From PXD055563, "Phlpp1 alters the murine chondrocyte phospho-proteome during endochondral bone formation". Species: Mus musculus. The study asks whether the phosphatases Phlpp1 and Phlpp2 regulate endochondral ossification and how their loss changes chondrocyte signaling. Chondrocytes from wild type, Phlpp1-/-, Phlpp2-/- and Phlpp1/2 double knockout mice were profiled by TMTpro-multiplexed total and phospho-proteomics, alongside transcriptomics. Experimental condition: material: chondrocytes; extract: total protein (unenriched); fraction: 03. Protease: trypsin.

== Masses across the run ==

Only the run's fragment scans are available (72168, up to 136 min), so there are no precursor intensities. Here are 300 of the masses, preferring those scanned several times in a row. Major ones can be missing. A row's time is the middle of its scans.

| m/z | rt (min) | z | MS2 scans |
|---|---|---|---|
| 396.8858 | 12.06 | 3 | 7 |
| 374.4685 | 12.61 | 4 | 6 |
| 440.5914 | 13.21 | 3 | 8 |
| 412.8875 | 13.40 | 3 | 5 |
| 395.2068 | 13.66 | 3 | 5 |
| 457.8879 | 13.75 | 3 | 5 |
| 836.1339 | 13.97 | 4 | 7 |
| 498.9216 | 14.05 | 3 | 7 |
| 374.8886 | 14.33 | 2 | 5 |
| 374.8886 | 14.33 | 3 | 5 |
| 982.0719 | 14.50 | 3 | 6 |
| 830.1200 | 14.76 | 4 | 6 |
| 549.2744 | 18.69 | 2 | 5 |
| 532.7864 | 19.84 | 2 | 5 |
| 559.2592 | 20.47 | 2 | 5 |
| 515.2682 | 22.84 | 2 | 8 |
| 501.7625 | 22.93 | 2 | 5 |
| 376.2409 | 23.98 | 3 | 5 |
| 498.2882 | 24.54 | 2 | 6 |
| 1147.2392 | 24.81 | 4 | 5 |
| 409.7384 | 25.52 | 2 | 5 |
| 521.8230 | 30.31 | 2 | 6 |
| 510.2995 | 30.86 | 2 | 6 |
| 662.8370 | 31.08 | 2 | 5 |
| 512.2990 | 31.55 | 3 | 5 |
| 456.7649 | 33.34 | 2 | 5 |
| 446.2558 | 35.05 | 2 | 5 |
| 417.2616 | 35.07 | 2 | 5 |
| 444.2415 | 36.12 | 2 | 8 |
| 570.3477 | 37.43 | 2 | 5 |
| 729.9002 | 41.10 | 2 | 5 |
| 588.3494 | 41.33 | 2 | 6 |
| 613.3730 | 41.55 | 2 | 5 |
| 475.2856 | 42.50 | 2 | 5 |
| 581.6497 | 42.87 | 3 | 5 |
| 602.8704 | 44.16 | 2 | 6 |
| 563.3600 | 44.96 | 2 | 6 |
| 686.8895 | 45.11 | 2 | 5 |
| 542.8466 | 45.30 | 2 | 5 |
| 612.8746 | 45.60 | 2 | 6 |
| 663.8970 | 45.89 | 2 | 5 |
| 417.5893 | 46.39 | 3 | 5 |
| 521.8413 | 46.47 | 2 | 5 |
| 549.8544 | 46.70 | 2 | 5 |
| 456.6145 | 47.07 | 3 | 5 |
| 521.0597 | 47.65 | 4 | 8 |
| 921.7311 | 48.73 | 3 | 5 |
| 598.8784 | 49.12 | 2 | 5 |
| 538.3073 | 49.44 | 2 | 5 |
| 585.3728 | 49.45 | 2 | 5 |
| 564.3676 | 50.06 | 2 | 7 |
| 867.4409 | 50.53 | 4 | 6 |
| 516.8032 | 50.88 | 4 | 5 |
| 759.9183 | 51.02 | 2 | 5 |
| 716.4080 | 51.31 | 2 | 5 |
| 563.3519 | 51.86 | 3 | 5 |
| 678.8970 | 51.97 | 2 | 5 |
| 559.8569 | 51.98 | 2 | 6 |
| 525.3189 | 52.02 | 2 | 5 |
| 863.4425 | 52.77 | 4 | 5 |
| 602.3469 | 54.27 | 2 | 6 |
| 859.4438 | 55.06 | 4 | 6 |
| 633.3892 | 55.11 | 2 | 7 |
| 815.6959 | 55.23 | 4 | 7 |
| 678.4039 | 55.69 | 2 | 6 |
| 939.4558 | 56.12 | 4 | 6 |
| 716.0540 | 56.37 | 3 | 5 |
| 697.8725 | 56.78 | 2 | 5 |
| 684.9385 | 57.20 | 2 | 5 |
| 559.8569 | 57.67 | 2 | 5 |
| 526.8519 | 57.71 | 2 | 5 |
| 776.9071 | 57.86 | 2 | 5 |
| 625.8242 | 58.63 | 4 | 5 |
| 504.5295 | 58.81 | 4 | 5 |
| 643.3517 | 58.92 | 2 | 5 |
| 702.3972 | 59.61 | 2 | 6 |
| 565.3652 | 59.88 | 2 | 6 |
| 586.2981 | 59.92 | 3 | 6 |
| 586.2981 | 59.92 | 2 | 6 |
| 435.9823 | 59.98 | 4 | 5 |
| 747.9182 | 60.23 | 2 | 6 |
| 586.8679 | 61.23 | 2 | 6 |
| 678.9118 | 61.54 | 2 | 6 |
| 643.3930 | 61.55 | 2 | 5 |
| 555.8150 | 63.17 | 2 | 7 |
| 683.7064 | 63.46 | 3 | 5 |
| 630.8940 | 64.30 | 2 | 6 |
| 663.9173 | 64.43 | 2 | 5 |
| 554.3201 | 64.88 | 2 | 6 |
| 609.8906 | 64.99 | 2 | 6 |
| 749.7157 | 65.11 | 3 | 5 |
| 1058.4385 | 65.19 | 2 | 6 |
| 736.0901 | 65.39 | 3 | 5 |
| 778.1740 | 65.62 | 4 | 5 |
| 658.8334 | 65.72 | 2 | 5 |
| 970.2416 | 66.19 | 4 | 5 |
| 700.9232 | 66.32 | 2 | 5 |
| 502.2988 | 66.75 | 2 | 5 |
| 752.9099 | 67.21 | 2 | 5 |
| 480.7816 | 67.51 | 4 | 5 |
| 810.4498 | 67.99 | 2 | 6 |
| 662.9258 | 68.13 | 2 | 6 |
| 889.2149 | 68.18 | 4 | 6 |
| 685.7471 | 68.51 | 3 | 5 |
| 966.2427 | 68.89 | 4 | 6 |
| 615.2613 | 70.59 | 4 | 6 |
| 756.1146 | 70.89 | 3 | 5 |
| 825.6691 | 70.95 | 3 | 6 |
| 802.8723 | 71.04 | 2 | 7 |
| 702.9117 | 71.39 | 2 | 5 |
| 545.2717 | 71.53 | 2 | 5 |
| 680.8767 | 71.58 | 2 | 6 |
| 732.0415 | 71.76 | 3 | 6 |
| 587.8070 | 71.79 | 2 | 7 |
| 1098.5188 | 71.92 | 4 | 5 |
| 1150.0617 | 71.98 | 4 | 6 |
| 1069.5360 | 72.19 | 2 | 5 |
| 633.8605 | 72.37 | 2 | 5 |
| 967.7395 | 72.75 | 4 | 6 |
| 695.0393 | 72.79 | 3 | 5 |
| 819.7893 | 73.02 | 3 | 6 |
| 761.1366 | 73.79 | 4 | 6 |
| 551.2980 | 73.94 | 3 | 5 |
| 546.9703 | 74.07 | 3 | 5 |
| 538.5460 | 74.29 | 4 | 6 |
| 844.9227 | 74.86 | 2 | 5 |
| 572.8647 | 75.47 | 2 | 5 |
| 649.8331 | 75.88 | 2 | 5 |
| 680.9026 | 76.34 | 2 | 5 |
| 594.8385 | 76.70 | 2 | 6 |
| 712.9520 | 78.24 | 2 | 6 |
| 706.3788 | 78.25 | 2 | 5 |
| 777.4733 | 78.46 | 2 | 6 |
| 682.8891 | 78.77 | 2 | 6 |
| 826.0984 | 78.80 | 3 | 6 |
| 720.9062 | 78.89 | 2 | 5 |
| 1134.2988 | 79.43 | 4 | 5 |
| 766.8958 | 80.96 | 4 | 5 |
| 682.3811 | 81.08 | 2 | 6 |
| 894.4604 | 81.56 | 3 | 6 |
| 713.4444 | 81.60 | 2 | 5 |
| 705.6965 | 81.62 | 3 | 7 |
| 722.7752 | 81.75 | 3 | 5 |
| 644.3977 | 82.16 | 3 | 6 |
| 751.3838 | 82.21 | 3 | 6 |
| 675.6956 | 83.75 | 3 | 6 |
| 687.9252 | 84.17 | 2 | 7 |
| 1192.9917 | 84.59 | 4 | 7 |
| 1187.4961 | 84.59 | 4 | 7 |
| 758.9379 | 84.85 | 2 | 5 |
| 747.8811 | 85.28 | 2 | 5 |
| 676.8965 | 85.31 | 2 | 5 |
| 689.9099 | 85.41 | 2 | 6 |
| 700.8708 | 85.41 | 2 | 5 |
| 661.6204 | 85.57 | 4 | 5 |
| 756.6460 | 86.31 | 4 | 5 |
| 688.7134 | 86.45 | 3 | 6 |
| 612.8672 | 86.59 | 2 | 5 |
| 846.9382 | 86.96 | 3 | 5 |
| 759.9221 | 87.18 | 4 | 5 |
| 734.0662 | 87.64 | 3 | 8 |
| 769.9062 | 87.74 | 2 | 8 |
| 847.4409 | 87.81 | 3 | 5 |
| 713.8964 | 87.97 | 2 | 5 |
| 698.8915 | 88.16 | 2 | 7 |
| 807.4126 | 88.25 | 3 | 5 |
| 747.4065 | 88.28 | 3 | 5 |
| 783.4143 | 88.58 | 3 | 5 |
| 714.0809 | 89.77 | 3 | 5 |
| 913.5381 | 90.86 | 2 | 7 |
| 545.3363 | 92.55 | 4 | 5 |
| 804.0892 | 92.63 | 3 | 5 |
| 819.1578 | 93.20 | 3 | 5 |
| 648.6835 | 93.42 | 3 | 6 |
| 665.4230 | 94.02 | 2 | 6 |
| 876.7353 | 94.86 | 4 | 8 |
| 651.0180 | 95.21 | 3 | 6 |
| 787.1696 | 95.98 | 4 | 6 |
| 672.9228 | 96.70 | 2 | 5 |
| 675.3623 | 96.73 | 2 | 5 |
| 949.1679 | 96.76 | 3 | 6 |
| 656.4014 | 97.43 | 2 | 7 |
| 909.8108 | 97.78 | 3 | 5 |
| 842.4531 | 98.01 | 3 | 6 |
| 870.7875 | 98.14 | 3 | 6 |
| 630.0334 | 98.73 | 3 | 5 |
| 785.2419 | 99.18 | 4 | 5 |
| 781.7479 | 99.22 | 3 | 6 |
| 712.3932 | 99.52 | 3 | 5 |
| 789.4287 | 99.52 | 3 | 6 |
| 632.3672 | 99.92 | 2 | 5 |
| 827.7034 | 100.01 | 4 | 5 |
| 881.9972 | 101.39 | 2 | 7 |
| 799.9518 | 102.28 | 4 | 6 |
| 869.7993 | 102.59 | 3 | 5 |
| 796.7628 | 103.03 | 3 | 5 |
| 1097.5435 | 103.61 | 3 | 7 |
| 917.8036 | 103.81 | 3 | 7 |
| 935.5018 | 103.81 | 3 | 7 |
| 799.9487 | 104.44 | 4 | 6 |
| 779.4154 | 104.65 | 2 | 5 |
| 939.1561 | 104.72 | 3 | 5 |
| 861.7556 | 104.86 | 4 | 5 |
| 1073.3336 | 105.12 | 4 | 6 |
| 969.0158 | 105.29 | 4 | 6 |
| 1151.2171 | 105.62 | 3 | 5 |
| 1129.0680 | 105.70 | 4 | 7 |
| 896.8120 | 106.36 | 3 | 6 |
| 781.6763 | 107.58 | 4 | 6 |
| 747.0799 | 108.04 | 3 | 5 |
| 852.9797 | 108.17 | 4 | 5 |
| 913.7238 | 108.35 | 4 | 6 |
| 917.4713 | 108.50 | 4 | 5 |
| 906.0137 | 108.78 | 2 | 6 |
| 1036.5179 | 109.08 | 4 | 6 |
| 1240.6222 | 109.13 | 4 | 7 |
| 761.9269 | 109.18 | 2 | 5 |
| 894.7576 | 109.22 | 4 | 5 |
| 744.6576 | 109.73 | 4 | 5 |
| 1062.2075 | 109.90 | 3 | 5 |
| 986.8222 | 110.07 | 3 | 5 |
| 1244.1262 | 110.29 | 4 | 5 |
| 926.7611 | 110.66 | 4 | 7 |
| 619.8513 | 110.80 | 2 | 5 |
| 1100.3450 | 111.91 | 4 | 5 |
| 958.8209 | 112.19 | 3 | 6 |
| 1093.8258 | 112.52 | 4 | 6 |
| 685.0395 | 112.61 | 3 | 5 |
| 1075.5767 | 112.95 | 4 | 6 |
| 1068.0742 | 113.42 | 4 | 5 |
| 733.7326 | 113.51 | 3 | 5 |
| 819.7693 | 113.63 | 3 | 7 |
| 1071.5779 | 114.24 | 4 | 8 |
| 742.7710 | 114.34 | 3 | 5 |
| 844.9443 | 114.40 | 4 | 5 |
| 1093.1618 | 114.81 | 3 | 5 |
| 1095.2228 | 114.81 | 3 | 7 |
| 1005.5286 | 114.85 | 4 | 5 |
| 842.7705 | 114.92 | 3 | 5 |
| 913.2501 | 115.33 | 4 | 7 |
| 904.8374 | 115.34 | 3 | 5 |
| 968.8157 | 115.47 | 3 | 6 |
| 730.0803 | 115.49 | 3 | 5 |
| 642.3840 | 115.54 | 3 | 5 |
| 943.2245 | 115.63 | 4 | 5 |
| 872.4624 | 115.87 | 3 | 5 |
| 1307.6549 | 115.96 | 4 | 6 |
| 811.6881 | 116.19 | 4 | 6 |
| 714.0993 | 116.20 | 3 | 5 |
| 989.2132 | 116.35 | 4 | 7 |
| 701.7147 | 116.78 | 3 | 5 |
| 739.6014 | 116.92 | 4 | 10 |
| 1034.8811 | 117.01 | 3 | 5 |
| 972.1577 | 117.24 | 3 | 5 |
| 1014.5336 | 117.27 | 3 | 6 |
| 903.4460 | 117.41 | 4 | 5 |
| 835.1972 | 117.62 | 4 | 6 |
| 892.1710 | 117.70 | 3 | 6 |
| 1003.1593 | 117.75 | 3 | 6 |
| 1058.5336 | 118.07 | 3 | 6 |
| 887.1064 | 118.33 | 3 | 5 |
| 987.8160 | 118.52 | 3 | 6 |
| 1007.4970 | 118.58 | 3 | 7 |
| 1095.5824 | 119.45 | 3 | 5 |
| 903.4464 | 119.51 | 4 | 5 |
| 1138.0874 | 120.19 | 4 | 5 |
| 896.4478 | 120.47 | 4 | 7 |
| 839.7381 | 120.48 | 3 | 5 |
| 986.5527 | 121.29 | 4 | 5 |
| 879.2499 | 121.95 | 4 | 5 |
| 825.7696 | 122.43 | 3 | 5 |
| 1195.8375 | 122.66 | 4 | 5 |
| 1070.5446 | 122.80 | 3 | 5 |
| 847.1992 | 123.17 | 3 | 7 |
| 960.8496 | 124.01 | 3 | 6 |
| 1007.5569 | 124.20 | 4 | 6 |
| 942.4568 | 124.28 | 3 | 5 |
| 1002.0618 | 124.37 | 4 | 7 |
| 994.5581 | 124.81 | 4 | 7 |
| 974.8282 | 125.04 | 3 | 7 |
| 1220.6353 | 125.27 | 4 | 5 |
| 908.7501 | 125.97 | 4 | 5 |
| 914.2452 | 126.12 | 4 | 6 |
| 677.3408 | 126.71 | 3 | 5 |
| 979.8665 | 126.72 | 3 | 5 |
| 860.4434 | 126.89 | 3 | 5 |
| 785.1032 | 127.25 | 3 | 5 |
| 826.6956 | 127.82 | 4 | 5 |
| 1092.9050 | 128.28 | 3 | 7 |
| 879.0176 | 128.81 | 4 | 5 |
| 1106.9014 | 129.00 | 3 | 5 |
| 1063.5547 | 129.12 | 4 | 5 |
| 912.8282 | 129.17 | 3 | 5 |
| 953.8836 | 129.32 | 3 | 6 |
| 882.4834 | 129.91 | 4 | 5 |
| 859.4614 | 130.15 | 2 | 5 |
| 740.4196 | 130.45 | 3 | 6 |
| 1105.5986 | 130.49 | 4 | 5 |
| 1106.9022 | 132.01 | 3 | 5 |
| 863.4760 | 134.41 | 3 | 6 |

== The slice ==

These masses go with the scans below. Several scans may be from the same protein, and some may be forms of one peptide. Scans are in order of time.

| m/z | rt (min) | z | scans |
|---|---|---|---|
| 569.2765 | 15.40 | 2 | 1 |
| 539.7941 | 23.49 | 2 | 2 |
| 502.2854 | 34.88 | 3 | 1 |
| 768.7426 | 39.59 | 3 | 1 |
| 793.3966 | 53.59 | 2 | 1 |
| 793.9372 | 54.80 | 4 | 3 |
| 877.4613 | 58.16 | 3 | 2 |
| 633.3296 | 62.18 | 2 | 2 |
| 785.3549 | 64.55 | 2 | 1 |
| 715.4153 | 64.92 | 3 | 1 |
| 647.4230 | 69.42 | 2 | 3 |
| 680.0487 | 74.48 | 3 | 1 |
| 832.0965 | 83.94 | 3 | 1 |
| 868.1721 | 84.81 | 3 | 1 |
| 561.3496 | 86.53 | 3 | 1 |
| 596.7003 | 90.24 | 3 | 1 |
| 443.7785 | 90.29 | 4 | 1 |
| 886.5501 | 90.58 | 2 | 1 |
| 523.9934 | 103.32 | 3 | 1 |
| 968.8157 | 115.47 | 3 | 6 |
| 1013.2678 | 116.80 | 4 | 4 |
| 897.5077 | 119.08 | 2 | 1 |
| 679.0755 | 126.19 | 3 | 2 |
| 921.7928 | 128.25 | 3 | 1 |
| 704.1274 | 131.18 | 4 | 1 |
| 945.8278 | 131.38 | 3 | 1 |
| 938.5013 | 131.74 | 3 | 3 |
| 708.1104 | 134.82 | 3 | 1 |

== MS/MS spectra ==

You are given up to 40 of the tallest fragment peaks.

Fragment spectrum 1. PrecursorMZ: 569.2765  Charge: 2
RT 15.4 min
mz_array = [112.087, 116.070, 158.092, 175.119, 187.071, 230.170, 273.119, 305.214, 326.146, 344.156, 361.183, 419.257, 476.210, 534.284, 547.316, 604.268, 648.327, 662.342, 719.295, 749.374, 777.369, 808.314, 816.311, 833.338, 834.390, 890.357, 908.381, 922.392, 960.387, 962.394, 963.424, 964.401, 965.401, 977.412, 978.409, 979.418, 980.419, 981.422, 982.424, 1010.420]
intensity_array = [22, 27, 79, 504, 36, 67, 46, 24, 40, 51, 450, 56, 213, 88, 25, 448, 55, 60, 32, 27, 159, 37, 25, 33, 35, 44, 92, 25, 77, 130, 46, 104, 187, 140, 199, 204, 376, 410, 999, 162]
Possible sequences:
* (tmtpro)-NQDDADR | 55%
* (tmtpro)-GGDGGEGER | 10%
* other | 35%
Matched peaks, taking the likeliest candidate:
mz,ion
175.119,y1 +R
361.183,y3 +AD
476.210,y4 +D
719.295,y6 +QD
419.257,b1 +(tmtpro)-N
547.316,b2 +Q
662.342,b3 +D
777.369,b4 +D
158.092,y1-NH3
273.119,y2-NH3
344.156,y3-NH3
749.374,a4
112.087,imm(R-NH3)
305.214,whole tag

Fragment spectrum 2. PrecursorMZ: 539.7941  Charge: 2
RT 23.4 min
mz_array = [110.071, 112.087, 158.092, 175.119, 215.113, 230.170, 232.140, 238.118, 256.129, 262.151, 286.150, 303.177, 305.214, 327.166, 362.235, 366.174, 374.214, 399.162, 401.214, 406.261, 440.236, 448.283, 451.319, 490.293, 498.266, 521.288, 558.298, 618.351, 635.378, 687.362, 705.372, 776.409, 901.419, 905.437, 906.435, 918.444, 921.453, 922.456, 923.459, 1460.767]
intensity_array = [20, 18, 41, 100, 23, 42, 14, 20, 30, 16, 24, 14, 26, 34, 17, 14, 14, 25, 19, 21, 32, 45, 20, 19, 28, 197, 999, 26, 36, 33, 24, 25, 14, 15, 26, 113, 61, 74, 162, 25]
Possible sequences:
* (tmtpro)-TDPSAAGR | 99%
Protein: E1A-binding protein p400 (Ep400, Q8CHI8)
Matched peaks:
mz,ion
175.119,y1 +R
232.140,y2 +G
303.177,y3 +A
374.214,y4 +A
558.298,y6 +PS
406.261,b1 +(tmtpro)-T
521.288,b2 +D
705.372,b4 +PS
776.409,b5 +A
158.092,y1-NH3
215.113,y2-NH3
286.150,y3-NH3
687.362,b4-H2O
238.118,internal PSA-H2O
256.129,internal PSA
327.166,internal PSAA
112.087,imm(R-NH3)
305.214,whole tag

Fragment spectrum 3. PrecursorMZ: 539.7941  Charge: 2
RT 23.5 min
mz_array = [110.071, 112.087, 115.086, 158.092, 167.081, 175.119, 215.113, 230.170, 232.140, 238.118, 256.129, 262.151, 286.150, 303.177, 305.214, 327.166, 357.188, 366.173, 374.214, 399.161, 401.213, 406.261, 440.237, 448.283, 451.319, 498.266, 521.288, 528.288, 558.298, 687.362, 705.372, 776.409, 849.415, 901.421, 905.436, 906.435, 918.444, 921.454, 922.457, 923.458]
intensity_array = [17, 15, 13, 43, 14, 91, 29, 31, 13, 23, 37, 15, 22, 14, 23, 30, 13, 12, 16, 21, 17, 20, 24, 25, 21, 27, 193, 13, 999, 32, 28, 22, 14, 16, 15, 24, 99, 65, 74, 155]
The same precursor as scan 2 and at about the same time. The peaks in common include scan 2's b2, b4, b5, y1, y2, y3, y4 and y6.
Possible sequences:
* (tmtpro)-TDPSAAGR | 99%
Protein: E1A-binding protein p400 (Ep400, Q8CHI8)
Matched peaks:
mz,ion
175.119,y1 +R
232.140,y2 +G
303.177,y3 +A
374.214,y4 +A
558.298,y6 +PS
406.261,b1 +(tmtpro)-T
521.288,b2 +D
705.372,b4 +PS
776.409,b5 +A
158.092,y1-NH3
215.113,y2-NH3
286.150,y3-NH3
357.188,y4-NH3
687.362,b4-H2O
238.118,internal PSA-H2O
256.129,internal PSA
327.166,internal PSAA
112.087,imm(R-NH3)
305.214,whole tag

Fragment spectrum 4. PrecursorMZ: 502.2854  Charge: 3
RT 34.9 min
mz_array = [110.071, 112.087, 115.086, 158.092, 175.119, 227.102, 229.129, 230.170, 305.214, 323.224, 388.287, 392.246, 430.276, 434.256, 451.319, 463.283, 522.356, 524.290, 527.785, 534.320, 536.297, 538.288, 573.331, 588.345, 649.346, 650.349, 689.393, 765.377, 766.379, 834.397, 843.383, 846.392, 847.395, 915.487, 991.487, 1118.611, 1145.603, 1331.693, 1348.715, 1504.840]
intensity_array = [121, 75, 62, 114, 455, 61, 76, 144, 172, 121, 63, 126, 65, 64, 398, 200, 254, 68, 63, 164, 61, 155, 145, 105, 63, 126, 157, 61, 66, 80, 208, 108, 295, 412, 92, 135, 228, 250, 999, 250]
Possible sequences:
* (tmtpro)-ERPETSAALAR | 99%
Protein: Coiled-coil domain-containing protein R3HCC1L (R3hcc1l, Q8BJM3)
Matched peaks:
mz,ion
175.119,y1 +R
430.276,y4 +ALA
588.345,y6 +SA
689.393,y7 +T
915.487,y9 +PE
536.297,y10²⁺ +R
434.256,b1 +(tmtpro)-E
538.288,b7²⁺
158.092,y1-NH3
229.129,y2-NH3
527.785,y10-NH3²⁺
573.331,b2-NH3
1504.840,precursor
112.087,imm(R-NH3)
305.214,whole tag

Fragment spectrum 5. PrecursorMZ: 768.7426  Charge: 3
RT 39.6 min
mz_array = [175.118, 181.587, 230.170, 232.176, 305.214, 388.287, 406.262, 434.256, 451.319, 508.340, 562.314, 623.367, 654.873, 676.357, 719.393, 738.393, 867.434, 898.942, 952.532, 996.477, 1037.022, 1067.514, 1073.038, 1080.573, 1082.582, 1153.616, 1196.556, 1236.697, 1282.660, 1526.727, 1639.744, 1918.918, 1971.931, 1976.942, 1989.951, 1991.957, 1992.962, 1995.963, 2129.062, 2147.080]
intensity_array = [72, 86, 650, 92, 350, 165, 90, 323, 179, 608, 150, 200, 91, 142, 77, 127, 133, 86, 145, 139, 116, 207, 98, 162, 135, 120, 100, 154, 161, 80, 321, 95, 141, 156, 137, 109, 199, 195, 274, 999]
Possible sequences:
* (tmtpro)-EQNK(tmtpro)EAEEDDGK(tmtpro) | 99%
Protein: High mobility group nucleosome-binding domain-containing protein 5 (Hmgn5, Q9JL35)
Matched peaks:
mz,ion
451.319,y1 +K(tmtpro)
508.340,y2 +G
623.367,y3 +D
738.393,y4 +D
867.434,y5 +E
996.477,y6 +E
1067.514,y7 +A
1196.556,y8 +E
434.256,b1 +(tmtpro)-E
562.314,b2 +Q
676.357,b3 +N
654.873,b6²⁺ +K(tmtpro)EA
719.393,b7²⁺ +E
898.942,b10²⁺ +EDD
406.262,a1
305.214,whole tag

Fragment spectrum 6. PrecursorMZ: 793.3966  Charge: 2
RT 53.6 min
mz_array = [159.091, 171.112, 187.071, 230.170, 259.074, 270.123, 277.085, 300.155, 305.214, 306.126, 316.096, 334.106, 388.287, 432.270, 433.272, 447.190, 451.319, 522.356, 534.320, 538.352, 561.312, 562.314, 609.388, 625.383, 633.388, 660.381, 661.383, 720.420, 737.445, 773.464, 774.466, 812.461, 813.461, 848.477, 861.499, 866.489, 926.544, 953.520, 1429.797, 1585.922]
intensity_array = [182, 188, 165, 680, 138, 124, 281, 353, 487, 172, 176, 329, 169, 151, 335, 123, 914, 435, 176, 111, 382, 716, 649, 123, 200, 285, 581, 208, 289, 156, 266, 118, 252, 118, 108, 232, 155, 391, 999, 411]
Possible sequences:
* LGEM(ox)WSEQSAK(tmtpro) | 95%
Protein: High mobility group protein B2 (Hmgb2, P30681)
Matched peaks:
mz,ion
451.319,y1 +K(tmtpro)
522.356,y2 +A
609.388,y3 +S
737.445,y4 +Q
866.489,y5 +E
953.520,y6 +S
171.112,b2 +LG
300.155,b3 +E
447.190,b4 +M(ox)
720.420,y4-NH3
848.477,y5-H2O
316.096,internal GEM(ox)-H2O
334.106,internal GEM(ox)
159.091,imm(W)
305.214,whole tag

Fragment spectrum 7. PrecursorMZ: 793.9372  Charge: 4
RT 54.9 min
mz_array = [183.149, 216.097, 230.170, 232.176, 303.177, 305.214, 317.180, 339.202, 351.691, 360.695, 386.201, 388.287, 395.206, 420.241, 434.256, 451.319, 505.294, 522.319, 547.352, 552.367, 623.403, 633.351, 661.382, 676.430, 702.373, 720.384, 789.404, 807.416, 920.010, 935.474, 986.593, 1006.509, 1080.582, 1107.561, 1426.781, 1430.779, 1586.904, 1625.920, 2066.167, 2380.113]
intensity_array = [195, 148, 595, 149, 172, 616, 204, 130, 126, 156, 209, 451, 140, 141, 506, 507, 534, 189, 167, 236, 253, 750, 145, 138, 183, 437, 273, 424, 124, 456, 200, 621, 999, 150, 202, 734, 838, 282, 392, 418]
Possible sequences:
* (tmtpro)-EAQSSQATPLQTNK(tmtpro)PGSSEATK(tmtpro) | 99%
Protein: 5'-3' exoribonuclease 1 (Xrn1, P97789)
Matched peaks:
mz,ion
451.319,y1 +K(tmtpro)
552.367,y2 +T
623.403,y3 +A
420.241,y5²⁺ +SE
1080.582,y8 +PGS
2066.167,y14
434.256,b1 +(tmtpro)-E
505.294,b2 +A
633.351,b3 +Q
720.384,b4 +S
807.416,b5 +S
935.474,b6 +Q
1006.509,b7 +A
1107.561,b8 +T
920.010,y12-NH3²⁺
702.373,b4-H2O
789.404,b5-H2O
216.097,internal QS
339.202,internal PLQ
547.352,internal NK(tmtpro)
986.593,internal PLQTNK(tmtpro)
305.214,whole tag

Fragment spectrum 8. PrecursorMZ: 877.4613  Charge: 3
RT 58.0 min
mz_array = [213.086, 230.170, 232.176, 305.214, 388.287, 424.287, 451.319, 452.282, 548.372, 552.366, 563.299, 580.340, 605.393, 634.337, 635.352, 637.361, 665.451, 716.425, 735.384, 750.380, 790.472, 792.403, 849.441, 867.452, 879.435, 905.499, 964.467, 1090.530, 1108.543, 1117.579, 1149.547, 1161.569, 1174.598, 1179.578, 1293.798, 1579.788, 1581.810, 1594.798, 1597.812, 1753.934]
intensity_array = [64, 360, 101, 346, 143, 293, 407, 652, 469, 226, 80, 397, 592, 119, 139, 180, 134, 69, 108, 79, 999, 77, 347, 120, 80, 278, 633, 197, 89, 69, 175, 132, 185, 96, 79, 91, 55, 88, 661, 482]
Possible sequences:
* (tmtpro)-EEATGSQTAAQTETQQLTK(tmtpro) | 99%
Protein: FXYD domain-containing ion transport regulator 5 (Fxyd5, P97808)
Matched peaks:
mz,ion
451.319,y1 +K(tmtpro)
552.366,y2 +T
665.451,y3 +L
563.299,b2 +(tmtpro)-EE
634.337,b3 +A
735.384,b4 +T
792.403,b5 +G
879.435,b6 +S
1108.543,b8 +QT
1179.578,b9 +A
452.282,y5-H2O²⁺
1090.530,b8-H2O
1161.569,b9-H2O
305.214,whole tag

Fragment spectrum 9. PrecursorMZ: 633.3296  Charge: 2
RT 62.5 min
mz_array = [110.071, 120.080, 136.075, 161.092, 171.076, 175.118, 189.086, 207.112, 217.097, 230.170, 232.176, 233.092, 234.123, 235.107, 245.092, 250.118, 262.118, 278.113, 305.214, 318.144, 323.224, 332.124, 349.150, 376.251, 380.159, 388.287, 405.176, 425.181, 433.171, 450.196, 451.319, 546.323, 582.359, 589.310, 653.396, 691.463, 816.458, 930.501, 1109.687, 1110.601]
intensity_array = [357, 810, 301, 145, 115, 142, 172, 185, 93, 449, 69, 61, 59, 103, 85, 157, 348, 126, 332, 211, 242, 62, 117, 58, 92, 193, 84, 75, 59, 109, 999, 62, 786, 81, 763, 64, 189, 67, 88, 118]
Possible sequences:
* TSFNYAMK(tmtpro) | 99%
Protein: NAD(P)H dehydrogenase [quinone] 1 (Nqo1, Q64669)
Matched peaks:
mz,ion
451.319,y1 +K(tmtpro)
582.359,y2 +M
653.396,y3 +A
816.458,y4 +Y
930.501,y5 +N
189.086,b2 +TS
450.196,b4 +FN
171.076,b2-H2O
318.144,b3-H2O
433.171,b4-NH3
161.092,a2
207.112,internal SF-CO
217.097,internal SF-H2O
234.123,internal FN-CO
235.107,internal SF
250.118,internal NY-CO
262.118,internal FN
278.113,internal NY
349.150,internal SFN
425.181,internal FNY
120.080,imm(F)
136.075,imm(Y)
305.214,whole tag

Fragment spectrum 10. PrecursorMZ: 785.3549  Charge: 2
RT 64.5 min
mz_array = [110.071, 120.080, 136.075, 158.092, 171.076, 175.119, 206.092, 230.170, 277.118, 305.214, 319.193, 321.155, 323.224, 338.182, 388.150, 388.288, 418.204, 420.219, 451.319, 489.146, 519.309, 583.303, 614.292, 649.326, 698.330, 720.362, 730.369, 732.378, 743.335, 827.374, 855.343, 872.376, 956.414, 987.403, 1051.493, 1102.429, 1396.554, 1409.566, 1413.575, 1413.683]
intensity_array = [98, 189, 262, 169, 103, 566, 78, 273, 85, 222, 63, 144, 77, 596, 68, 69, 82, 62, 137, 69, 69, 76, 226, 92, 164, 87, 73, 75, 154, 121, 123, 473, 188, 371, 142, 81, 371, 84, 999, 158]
Possible sequences:
* (tmtpro)-YDDEEFEYR | 99%
Protein: Cyclin-dependent kinases regulatory subunit 1 (Cks1b, P61025)
Matched peaks:
mz,ion
175.119,y1 +R
338.182,y2 +Y
614.292,y4 +FE
743.335,y5 +E
872.376,y6 +E
987.403,y7 +D
1102.429,y8 +D
583.303,b2 +(tmtpro)-YD
698.330,b3 +D
827.374,b4 +E
956.414,b5 +E
158.092,y1-NH3
321.155,y2-NH3
855.343,y6-NH3
277.118,internal EF
489.146,internal DDEE
120.080,imm(F)
136.075,imm(Y)
305.214,whole tag

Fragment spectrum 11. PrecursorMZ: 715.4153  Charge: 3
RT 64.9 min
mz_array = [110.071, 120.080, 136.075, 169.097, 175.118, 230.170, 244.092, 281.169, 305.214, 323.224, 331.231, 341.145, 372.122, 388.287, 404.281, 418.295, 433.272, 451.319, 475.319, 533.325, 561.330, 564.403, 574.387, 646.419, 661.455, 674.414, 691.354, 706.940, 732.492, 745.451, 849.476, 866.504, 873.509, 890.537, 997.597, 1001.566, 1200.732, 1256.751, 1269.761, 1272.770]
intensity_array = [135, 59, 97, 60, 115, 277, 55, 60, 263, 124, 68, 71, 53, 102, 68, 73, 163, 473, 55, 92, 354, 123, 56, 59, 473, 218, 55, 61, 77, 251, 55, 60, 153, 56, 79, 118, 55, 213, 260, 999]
Possible sequences:
* (tmtpro)-QQLAQQPAN(deam)GAAPLK(tmtpro) | 90%
Protein: 28S rRNA (cytosine-C(5))-methyltransferase (Nop2, Q922K7)
Matched peaks:
mz,ion
451.319,y1 +K(tmtpro)
564.403,y2 +L
661.455,y3 +P
331.231,y3²⁺
732.492,y4 +A
433.272,b1 +(tmtpro)-Q
561.330,b2 +Q
674.414,b3 +L
745.451,b4 +A
873.509,b5 +Q
1001.566,b6 +Q
646.419,a3
169.097,internal PA
244.092,internal AN(deam)G
341.145,internal PAN(deam)G
305.214,whole tag

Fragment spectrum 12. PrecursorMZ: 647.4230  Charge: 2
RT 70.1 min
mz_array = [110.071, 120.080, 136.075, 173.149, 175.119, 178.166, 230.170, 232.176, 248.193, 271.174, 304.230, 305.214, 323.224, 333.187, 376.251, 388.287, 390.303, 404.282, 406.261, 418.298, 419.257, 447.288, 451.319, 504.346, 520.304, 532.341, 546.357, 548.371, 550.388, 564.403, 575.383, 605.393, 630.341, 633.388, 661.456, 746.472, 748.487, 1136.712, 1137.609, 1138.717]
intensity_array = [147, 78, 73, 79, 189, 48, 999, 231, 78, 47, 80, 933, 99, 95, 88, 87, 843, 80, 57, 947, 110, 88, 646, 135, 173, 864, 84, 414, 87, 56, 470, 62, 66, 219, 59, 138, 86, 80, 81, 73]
Possible sequences:
* (tmtpro)-ALGSPLK(tmtpro) | 40%
* (tmtpro)-AAVPSIK(tmtpro) | 25%
* other | 35%
Protein: MAP7 domain-containing protein 2 (Map7d2, A2AG50), if the peptide is right
Matched peaks, taking the likeliest candidate:
mz,ion
451.319,y1 +K(tmtpro)
564.403,y2 +L
661.456,y3 +P
748.487,y4 +S
376.251,b1 +(tmtpro)-A
546.357,b3 +LG
633.388,b4 +S
605.393,a4
305.214,whole tag

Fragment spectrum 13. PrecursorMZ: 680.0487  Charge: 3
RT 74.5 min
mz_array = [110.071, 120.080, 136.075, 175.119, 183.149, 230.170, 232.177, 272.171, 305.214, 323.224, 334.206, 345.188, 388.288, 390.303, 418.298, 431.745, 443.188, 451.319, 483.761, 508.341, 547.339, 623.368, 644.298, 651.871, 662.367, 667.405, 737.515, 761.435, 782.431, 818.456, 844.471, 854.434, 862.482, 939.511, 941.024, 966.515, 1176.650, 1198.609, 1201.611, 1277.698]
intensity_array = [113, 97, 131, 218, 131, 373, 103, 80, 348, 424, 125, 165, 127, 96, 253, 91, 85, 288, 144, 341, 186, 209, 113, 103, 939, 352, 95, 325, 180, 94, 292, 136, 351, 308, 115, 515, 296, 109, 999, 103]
Possible sequences:
* (tmtpro)-LPPPQPHPSLDELHR isolated at M+1 | 35%
* other | 65%
Protein: Roquin-1 (Rc3h1, Q4VGL6), if the peptide is right
Matched peaks:
mz,ion
175.119,y1 +R
782.431,y6
966.515,y8 +PS
483.761,y8²⁺
418.298,b1 +(tmtpro)-L
390.303,a1
110.071,imm(H)

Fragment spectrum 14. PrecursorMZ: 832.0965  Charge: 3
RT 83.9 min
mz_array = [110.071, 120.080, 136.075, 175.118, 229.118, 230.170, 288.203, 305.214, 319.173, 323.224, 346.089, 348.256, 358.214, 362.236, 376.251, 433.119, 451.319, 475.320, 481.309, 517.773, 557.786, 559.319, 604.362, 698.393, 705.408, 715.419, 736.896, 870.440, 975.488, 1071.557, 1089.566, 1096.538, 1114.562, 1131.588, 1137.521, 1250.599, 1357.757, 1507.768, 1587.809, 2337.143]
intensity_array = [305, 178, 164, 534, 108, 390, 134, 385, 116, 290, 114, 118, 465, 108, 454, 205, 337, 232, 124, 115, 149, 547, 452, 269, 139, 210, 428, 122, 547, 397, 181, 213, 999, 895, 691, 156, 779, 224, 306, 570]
Possible sequences:
* (tmtpro)-AVETSDDDLIPFGDRPTVSR | 99%
Protein: Roquin-1 (Rc3h1, Q4VGL6)
Matched peaks:
mz,ion
175.118,y1 +R
559.319,y5
715.419,y6 +R
358.214,y6²⁺
517.773,y9²⁺ +FGD
1131.588,y10 +P
1357.757,y12 +LI
736.896,y13²⁺ +D
1587.809,y14 +D
376.251,b1 +(tmtpro)-A
475.320,b2 +V
604.362,b3 +E
705.408,b4 +T
1137.521,b8
1250.599,b9 +L
698.393,y6-NH3
870.440,y8-NH3
1114.562,y10-NH3
557.786,y10-NH3²⁺
348.256,a1
229.118,internal VE
346.089,internal DDD
433.119,internal SDDD
120.080,imm(F)
305.214,whole tag

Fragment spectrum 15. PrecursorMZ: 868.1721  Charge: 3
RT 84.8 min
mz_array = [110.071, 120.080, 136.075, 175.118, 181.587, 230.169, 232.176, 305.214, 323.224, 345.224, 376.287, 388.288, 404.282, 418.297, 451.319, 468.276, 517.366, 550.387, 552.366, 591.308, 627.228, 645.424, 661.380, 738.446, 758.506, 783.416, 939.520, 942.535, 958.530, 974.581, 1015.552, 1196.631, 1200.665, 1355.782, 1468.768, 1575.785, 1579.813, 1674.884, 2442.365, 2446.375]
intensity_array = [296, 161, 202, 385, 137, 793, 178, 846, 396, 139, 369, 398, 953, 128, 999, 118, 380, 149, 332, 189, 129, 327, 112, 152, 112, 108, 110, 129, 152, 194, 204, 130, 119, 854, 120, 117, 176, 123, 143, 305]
Possible sequences:
* (tmtpro)-VIQLTDK(tmtpro)EQSNWTK(tmtpro) | 99%
Protein: 5'-3' exoribonuclease 1 (Xrn1, P97789)
Matched peaks:
mz,ion
451.319,y1 +K(tmtpro)
552.366,y2 +T
738.446,y3 +W
939.520,y5 +SN
1196.631,y7 +EQ
404.282,b1 +(tmtpro)-V
517.366,b2 +I
645.424,b3 +Q
758.506,b4 +L
974.581,b6 +TD
376.287,a1
305.214,whole tag

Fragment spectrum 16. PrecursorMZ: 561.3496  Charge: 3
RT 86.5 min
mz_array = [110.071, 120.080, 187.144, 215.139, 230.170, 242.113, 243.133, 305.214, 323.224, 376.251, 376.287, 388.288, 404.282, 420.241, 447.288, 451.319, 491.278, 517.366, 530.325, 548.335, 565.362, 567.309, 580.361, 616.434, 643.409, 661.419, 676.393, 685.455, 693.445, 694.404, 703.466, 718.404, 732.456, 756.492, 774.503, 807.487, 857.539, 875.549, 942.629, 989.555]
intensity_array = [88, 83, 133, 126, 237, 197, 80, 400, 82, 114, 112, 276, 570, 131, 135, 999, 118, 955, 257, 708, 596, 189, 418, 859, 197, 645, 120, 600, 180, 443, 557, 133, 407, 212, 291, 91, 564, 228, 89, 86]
Possible sequences:
* (tmtpro)-VLVSATLENK(tmtpro) | 99%
Protein: Integrin, alpha 10 (Itga10, E9Q6R1)
Matched peaks:
mz,ion
451.319,y1 +K(tmtpro)
565.362,y2 +N
694.404,y3 +E
807.487,y4 +L
404.282,b1 +(tmtpro)-V
517.366,b2 +L
616.434,b3 +V
703.466,b4 +S
774.503,b5 +A
875.549,b6 +T
548.335,y2-NH3
676.393,y3-H2O
685.455,b4-H2O
756.492,b5-H2O
857.539,b6-H2O
376.287,a1
187.144,internal TL-CO
215.139,internal TL
243.133,internal LE
305.214,whole tag
Apparently also in the isolation window: (tmtpro)-AATLAQELEK(tmtpro), charge 3, m/z 561.34; its peaks: b2 447.288, y2 580.361, b4 661.419, y3 693.445, b5 732.456, b7 989.555

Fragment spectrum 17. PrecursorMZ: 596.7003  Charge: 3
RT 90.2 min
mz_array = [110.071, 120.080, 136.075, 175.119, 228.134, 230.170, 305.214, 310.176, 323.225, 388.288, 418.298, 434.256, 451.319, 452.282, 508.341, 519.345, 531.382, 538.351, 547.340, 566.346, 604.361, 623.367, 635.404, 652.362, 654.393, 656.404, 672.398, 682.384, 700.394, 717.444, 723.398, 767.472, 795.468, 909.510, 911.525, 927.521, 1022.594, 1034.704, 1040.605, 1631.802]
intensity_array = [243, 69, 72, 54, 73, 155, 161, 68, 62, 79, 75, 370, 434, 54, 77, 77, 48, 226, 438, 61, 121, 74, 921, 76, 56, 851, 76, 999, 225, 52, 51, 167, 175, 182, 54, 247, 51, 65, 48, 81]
Possible sequences:
* (tmtpro)-ELH(ox)INLIPSK(tmtpro) | 90%
Protein: Heat shock protein HSP 90-alpha (Hsp90aa1, P07901)
Matched peaks:
mz,ion
451.319,y1 +K(tmtpro)
538.351,y2 +S
635.404,y3 +P
452.282,y9³⁺
434.256,b1 +(tmtpro)-E
547.340,b2 +L
700.394,b3 +H(ox)
927.521,b5 +IN
1040.605,b6 +L
682.384,b3-H2O
795.468,b4-H2O
909.510,b5-H2O
1022.594,b6-H2O
519.345,a2
672.398,a3
228.134,internal IN
110.071,imm(H)
305.214,whole tag

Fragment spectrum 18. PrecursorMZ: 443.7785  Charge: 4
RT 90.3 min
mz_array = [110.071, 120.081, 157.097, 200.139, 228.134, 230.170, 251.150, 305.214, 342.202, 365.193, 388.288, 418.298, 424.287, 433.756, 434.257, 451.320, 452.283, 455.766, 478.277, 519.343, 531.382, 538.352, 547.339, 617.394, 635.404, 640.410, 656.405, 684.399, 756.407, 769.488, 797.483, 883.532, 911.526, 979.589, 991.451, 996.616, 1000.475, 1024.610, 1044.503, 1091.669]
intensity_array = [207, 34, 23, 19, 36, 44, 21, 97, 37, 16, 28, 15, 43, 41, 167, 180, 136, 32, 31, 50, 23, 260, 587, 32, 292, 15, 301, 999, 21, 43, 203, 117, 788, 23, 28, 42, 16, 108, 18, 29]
Against scan 17, this peptide measures about 15.99 Da lighter. The peaks in common include that scan's b1, b2, y1, y2 and y3. Shifted by that mass: that scan's b3 to 684.399, b5 to 911.526, b6 to 1024.610.
Possible sequences:
* (tmtpro)-ELHINLIPSK(tmtpro) | 99%
Protein: Heat shock protein HSP 90-alpha (Hsp90aa1, P07901)
Matched peaks:
mz,ion
451.320,y1 +K(tmtpro)
538.352,y2 +S
635.404,y3 +P
434.257,b1 +(tmtpro)-E
547.339,b2 +L
684.399,b3 +H
797.483,b4 +I
911.526,b5 +N
1024.610,b6 +L
617.394,y3-H2O
519.343,a2
656.405,a3
769.488,a4
883.532,a5
996.616,a6
200.139,internal IN-CO
228.134,internal IN
251.150,internal LH
365.193,internal HIN
478.277,internal LHIN
110.071,imm(H)
305.214,whole tag

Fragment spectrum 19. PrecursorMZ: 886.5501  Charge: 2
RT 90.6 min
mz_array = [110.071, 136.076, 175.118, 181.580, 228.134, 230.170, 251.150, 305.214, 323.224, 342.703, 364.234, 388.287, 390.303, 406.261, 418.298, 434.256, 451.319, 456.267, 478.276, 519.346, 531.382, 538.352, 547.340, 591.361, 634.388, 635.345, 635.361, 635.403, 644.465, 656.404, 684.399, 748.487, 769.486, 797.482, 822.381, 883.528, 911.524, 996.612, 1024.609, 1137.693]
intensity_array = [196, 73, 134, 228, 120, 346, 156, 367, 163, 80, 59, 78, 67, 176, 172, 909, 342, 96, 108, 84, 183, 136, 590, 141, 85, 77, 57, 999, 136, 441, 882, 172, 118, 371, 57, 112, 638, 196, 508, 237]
The same neutral mass as scan 18, at another charge and at about the same time. The peaks in common include that scan's b2, b3, b4, b5, b6, y1, y2 and y3.
Possible sequences:
* (tmtpro)-ELHINLIPSK(tmtpro) | 99%
Protein: Heat shock protein HSP 90-alpha (Hsp90aa1, P07901)
Matched peaks:
mz,ion
451.319,y1 +K(tmtpro)
538.352,y2 +S
635.403,y3 +P
748.487,y4 +I
434.256,b1 +(tmtpro)-E
547.340,b2 +L
684.399,b3 +H
797.482,b4 +I
911.524,b5 +N
456.267,b5²⁺
1024.609,b6 +L
1137.693,b7 +I
406.261,a1
519.346,a2
656.404,a3
769.486,a4
883.528,a5
996.612,a6
228.134,internal IN
251.150,internal LH
364.234,internal LHI
478.276,internal LHIN
110.071,imm(H)
305.214,whole tag

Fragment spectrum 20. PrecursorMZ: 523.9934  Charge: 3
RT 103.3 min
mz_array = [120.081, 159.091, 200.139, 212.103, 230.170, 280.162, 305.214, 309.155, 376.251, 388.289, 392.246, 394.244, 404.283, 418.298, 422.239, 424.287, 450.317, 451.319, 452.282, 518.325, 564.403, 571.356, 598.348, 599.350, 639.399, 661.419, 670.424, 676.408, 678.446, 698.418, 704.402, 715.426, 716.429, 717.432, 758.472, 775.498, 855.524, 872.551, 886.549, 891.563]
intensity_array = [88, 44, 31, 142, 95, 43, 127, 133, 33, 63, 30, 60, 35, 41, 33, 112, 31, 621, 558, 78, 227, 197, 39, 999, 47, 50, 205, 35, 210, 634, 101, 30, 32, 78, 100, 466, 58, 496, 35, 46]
Possible sequences:
* (tmtpro)-FFVPPNIK(tmtpro) | 99%
Protein: E3 ubiquitin-protein ligase RNF130 (Rnf130, Q8VEM1)
Matched peaks:
mz,ion
451.319,y1 +K(tmtpro)
564.403,y2 +I
678.446,y3 +N
775.498,y4 +P
872.551,y5 +P
452.282,b1 +(tmtpro)-F
599.350,b2 +F
698.418,b3 +V
661.419,y3-NH3
758.472,y4-NH3
855.524,y5-NH3
424.287,a1
571.356,a2
670.424,a3
212.103,internal PN
309.155,internal PPN
422.239,internal PPNI
120.081,imm(F)
305.214,whole tag

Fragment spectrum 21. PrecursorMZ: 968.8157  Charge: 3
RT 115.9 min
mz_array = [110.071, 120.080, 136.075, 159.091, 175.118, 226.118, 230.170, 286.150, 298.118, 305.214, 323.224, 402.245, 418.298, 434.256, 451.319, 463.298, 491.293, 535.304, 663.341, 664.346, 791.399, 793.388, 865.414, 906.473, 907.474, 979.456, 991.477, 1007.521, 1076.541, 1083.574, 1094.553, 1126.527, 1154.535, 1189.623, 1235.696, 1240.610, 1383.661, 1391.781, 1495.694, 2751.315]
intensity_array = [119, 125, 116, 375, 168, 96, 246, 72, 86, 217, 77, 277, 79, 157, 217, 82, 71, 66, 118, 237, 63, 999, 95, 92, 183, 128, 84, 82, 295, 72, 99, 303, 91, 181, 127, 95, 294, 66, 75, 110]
Possible sequences:
* (tmtpro)-ETEEITSLWQGSLFNANYDVQR | 99%
Protein: LRP chaperone MESD (Mesd, Q9ERE7)
Matched peaks:
mz,ion
175.118,y1 +R
402.245,y3 +VQ
865.414,y7
979.456,y8 +N
1126.527,y9 +F
1383.661,y12 +GSL
434.256,b1 +(tmtpro)-E
535.304,b2 +T
664.346,b3 +E
793.388,b4 +E
906.473,b5 +I
1007.521,b6 +T
1094.553,b7 +S
286.150,y2-NH3
991.477,y17-NH3²⁺
1076.541,b7-H2O
1189.623,b8-H2O
120.080,imm(F)
136.075,imm(Y)
159.091,imm(W)
305.214,whole tag

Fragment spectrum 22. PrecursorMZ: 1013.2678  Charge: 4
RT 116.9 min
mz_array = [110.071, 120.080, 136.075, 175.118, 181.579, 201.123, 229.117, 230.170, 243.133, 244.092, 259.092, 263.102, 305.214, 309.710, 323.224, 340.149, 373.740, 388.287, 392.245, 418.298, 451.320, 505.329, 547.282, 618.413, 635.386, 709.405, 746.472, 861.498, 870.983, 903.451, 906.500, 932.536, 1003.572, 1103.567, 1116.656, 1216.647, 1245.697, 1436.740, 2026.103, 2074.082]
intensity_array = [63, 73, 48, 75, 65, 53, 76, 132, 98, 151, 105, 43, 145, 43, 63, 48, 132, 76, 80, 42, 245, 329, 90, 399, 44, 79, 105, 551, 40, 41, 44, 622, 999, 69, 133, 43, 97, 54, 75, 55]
Possible sequences: none found

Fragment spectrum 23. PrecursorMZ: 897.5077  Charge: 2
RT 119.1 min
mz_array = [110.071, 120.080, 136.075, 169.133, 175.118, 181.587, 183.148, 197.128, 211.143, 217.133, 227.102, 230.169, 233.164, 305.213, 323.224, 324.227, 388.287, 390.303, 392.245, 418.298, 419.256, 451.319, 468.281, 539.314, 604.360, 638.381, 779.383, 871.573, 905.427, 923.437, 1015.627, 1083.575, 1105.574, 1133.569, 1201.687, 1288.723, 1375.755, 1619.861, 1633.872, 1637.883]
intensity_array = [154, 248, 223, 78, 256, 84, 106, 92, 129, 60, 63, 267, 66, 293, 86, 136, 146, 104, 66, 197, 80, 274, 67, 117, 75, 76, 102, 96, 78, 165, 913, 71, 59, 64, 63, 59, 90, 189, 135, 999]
Possible sequences:
* (tmtpro)-NSSADGSPLLLFLR | 99%
Protein: Nucleolar protein 9 (Nop9, Q8BMC4)
Matched peaks:
mz,ion
175.118,y1 +R
871.573,y7
1015.627,y9 +GS
1201.687,y11 +AD
1288.723,y12 +S
1375.755,y13 +S
419.256,b1 +(tmtpro)-N
779.383,b5
923.437,b7 +GS
1133.569,b9 +PL
905.427,b7-H2O
1105.574,a9
324.227,internal PLL
120.080,imm(F)
305.213,whole tag

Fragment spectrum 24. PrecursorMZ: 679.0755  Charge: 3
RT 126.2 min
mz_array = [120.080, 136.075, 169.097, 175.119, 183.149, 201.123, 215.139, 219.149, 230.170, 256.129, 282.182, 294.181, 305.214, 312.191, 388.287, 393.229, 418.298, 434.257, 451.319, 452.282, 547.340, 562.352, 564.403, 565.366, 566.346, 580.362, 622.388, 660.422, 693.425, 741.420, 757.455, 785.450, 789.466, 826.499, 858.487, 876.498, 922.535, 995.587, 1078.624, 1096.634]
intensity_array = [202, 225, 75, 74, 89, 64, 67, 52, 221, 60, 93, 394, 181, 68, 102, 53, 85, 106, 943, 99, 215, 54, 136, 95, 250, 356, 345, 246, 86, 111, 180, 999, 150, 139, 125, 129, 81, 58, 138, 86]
Possible sequences:
* (tmtpro)-FIGYPITLFVEK(tmtpro) | 99%
Protein: Heat shock protein HSP 90-alpha (Hsp90aa1, P07901)
Matched peaks:
mz,ion
451.319,y1 +K(tmtpro)
580.362,y2 +E
826.499,y4 +FV
452.282,b1 +(tmtpro)-F
565.366,b2 +I
622.388,b3 +G
785.450,b4 +Y
995.587,b6 +PI
1096.634,b7 +T
562.352,y2-H2O
1078.624,b7-H2O
757.455,a4
215.139,internal IT
294.181,internal PIT-H2O
312.191,internal PIT
120.080,imm(F)
136.075,imm(Y)
305.214,whole tag

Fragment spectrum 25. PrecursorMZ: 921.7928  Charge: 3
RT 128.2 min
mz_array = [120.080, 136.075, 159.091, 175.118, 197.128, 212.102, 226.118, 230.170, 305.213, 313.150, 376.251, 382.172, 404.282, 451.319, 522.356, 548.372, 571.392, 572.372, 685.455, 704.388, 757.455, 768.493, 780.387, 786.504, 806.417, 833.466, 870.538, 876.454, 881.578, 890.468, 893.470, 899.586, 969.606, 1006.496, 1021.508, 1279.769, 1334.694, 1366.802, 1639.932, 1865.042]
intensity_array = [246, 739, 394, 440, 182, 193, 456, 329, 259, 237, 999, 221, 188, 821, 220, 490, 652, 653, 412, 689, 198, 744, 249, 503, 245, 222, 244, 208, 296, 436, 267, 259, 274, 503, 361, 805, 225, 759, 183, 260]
Possible sequences:
* (tmtpro)-VGNEWMYSSAAEQLLAEYIER | 90%
Protein: 5'-3' exoribonuclease 1 (Xrn1, P97789)
Matched peaks:
mz,ion
175.118,y1 +R
780.387,y6
893.470,y7 +L
1334.694,y11
404.282,b1 +(tmtpro)-V
704.388,b4 +GNE
890.468,b5 +W
1021.508,b6 +M
136.075,imm(Y)
159.091,imm(W)
305.213,whole tag

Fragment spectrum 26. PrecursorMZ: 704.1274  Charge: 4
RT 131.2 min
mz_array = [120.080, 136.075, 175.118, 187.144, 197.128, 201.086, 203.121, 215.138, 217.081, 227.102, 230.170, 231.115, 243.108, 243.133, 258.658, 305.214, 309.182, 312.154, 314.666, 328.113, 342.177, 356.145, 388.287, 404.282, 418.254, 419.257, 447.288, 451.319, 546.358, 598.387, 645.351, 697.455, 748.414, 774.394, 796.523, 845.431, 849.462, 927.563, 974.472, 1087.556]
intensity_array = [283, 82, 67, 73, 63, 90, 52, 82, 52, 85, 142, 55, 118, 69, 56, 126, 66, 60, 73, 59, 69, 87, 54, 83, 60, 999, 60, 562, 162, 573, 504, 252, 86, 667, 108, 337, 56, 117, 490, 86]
Possible sequences:
* (tmtpro)-NPEEAELEDTLNQVMVVFK(tmtpro) | 99%
Protein: Cullin-1 (Cul1, Q9WTX6)
Matched peaks:
mz,ion
451.319,y1 +K(tmtpro)
598.387,y2 +F
697.455,y3 +V
796.523,y4 +V
927.563,y5 +M
419.257,b1 +(tmtpro)-N
645.351,b3 +PE
774.394,b4 +E
845.431,b5 +A
974.472,b6 +E
1087.556,b7 +L
187.144,internal TL-CO
197.128,internal TL-H2O
201.086,internal EA
203.121,internal VM-CO
215.138,internal TL
217.081,internal DT
227.102,internal PE
231.115,internal VM
243.108,internal NQ
243.133,internal EL
342.177,internal NQV
356.145,internal PEE
120.080,imm(F)
305.214,whole tag

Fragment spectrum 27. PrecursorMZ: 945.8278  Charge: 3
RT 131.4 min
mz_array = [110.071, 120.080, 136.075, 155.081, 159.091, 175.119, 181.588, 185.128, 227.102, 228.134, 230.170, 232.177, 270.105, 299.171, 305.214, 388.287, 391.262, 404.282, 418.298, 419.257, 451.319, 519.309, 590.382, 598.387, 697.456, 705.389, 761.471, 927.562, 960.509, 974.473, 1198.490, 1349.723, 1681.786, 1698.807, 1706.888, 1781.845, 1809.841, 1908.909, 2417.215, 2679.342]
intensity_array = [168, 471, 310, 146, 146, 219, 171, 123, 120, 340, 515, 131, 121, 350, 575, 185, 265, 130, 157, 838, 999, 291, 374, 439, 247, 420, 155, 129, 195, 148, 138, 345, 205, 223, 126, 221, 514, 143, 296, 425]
Possible sequences:
* (tmtpro)-NPEEAELEDTLNQVMVVFK(tmtpro) + a sodium ion in place of a proton (+21.982 Da) (site open) | 40%
* other | 60%
Protein: Cullin-1 (Cul1, Q9WTX6), if the peptide is right
Matched peaks:
mz,ion
451.319,y1 +K(tmtpro)
598.387,y2 +F
697.456,y3 +V
927.562,y5 +MV
2417.215,y18
419.257,b1 +(tmtpro)-N
974.473,b6
1681.786,b12
1809.841,b13 +Q
1908.909,b14 +V
391.262,a1
1781.845,a13
227.102,internal PE
228.134,internal LN
120.080,imm(F)
305.214,whole tag

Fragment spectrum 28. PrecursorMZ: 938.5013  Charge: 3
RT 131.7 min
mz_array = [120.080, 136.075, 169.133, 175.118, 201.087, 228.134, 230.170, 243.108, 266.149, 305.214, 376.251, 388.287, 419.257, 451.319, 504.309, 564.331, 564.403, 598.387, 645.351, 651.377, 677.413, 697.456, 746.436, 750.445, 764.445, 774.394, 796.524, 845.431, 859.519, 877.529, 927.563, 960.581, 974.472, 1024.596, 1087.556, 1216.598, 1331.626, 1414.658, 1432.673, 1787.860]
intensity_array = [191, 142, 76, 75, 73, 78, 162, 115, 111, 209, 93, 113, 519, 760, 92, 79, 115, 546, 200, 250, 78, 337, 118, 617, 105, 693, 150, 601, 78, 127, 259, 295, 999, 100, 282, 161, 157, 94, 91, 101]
The same neutral mass as scan 26, at another charge. The peaks in common include scan 26's b5, b6, b7, y1, y2, y3, y4 and y5.
Possible sequences:
* (tmtpro)-NPEEAELEDTLNQVMVVFK(tmtpro) | 99%
Protein: Cullin-1 (Cul1, Q9WTX6)
Matched peaks:
mz,ion
451.319,y1 +K(tmtpro)
598.387,y2 +F
697.456,y3 +V
796.524,y4 +V
927.563,y5 +M
419.257,b1 +(tmtpro)-N
645.351,b3 +PE
774.394,b4 +E
845.431,b5 +A
974.472,b6 +E
1087.556,b7 +L
1216.598,b8 +E
1331.626,b9 +D
1432.673,b10 +T
1787.860,b13 +LNQ
1414.658,b10-H2O
201.087,internal EA
228.134,internal LN
243.108,internal NQ
120.080,imm(F)
305.214,whole tag

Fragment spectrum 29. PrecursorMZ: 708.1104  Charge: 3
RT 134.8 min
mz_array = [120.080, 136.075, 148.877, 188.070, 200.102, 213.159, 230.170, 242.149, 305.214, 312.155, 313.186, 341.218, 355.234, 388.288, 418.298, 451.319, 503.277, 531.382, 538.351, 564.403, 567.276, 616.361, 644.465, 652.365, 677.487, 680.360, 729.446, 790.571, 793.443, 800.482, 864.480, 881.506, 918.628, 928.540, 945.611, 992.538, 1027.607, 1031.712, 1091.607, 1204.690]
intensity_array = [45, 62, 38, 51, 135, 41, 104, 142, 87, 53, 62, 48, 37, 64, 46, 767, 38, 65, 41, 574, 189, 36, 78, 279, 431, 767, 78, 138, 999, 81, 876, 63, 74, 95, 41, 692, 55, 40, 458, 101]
Possible sequences:
* (tmtpro)-M(ox)DILAQVLQILLK(tmtpro) | 99%
Protein: Cullin-1 (Cul1, Q9WTX6)
Matched peaks:
mz,ion
451.319,y1 +K(tmtpro)
564.403,y2 +L
677.487,y3 +L
790.571,y4 +I
918.628,y5 +Q
1031.712,y6 +L
567.276,b2 +(tmtpro)-M(ox)D
680.360,b3 +I
793.443,b4 +L
864.480,b5 +A
992.538,b6 +Q
1091.607,b7 +V
1204.690,b8 +L
503.277,b2-CH4SO
616.361,b3-CH4SO
729.446,b4-CH4SO
800.482,b5-CH4SO
928.540,b6-CH4SO
1027.607,b7-CH4SO
652.365,a3
200.102,internal AQ
213.159,internal VL
242.149,internal LQ
313.186,internal LAQ
341.218,internal QVL
355.234,internal LQI
305.214,whole tag

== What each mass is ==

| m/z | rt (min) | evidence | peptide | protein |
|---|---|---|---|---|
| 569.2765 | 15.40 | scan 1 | (tmtpro)-NQDDADR (uncertain) | - |
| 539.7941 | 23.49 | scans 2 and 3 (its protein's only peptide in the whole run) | (tmtpro)-TDPSAAGR | Ep400 (rests on one peptide) |
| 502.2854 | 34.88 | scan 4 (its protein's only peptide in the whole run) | (tmtpro)-ERPETSAALAR | R3hcc1l (rests on one peptide) |
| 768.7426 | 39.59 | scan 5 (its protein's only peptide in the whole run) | (tmtpro)-EQNK(tmtpro)EAEEDDGK(tmtpro) | Hmgn5 (rests on one peptide) |
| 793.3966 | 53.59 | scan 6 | LGEM(ox)WSEQSAK(tmtpro) | Hmgb2 |
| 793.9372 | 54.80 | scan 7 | (tmtpro)-EAQSSQATPLQTNK(tmtpro)PGSSEATK(tmtpro) | Xrn1 |
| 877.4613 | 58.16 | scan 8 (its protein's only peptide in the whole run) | (tmtpro)-EEATGSQTAAQTETQQLTK(tmtpro) | Fxyd5 (rests on one peptide) |
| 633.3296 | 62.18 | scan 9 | TSFNYAMK(tmtpro) | Nqo1 |
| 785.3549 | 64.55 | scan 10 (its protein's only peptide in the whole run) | (tmtpro)-YDDEEFEYR | Cks1b (rests on one peptide) |
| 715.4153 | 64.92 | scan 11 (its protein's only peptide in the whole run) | (tmtpro)-QQLAQQPAN(deam)GAAPLK(tmtpro) | Nop2 (rests on one peptide) |
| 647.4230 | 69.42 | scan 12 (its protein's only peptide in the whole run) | (tmtpro)-ALGSPLK(tmtpro) (only a guess) | Map7d2, if the peptide is right (rests on one peptide) |
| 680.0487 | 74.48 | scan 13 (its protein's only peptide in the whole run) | (tmtpro)-LPPPQPHPSLDELHR isolated at M+1 (only a guess) | Rc3h1, if the peptide is right (rests on one peptide) |
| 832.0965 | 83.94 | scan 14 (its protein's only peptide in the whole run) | (tmtpro)-AVETSDDDLIPFGDRPTVSR | Rc3h1 (rests on one peptide) |
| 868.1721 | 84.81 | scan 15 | (tmtpro)-VIQLTDK(tmtpro)EQSNWTK(tmtpro) | Xrn1 |
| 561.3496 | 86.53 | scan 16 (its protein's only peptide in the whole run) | (tmtpro)-VLVSATLENK(tmtpro) | Itga10 (rests on one peptide) |
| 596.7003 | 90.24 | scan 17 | (tmtpro)-ELH(ox)INLIPSK(tmtpro) | Hsp90aa1 |
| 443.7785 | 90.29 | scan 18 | (tmtpro)-ELHINLIPSK(tmtpro) | Hsp90aa1 |
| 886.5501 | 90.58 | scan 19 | (tmtpro)-ELHINLIPSK(tmtpro) | Hsp90aa1 |
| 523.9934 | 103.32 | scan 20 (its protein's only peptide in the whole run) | (tmtpro)-FFVPPNIK(tmtpro) | Rnf130 (rests on one peptide) |
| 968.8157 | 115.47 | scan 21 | (tmtpro)-ETEEITSLWQGSLFNANYDVQR | Mesd |
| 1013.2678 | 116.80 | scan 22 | unknown | - |
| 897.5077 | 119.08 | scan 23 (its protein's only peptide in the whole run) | (tmtpro)-NSSADGSPLLLFLR | Nop9 (rests on one peptide) |
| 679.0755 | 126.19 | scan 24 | (tmtpro)-FIGYPITLFVEK(tmtpro) | Hsp90aa1 |
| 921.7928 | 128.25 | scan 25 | (tmtpro)-VGNEWMYSSAAEQLLAEYIER | Xrn1 |
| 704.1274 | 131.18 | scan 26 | (tmtpro)-NPEEAELEDTLNQVMVVFK(tmtpro) | Cul1 |
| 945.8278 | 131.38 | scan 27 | (tmtpro)-NPEEAELEDTLNQVMVVFK(tmtpro) plus a sodium ion in place of a proton (+21.982 Da), site not determined (only a guess) | Cul1, if the peptide is right |
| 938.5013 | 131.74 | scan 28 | (tmtpro)-NPEEAELEDTLNQVMVVFK(tmtpro) | Cul1 |
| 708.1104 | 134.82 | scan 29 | (tmtpro)-M(ox)DILAQVLQILLK(tmtpro) | Cul1 |

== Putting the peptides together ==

- Scans 7, 15 and 25: 3 peptides of 5'-3' exoribonuclease 1 (Xrn1, P97789). These scans cover residues 759-772, 973-993 and 1637-1658 of its 1719 residues.
- Scans 17, 18, 19 and 24: 2 peptides of Heat shock protein HSP 90-alpha (Hsp90aa1, P07901). These scans cover residues 75-84 and 213-224 of its 733 residues.
- Scans 26, 28 and 29: 2 peptides of Cullin-1 (Cul1, Q9WTX6). These scans cover residues 436-454 and 633-645 of its 776 residues. Scan 27 may belong here too.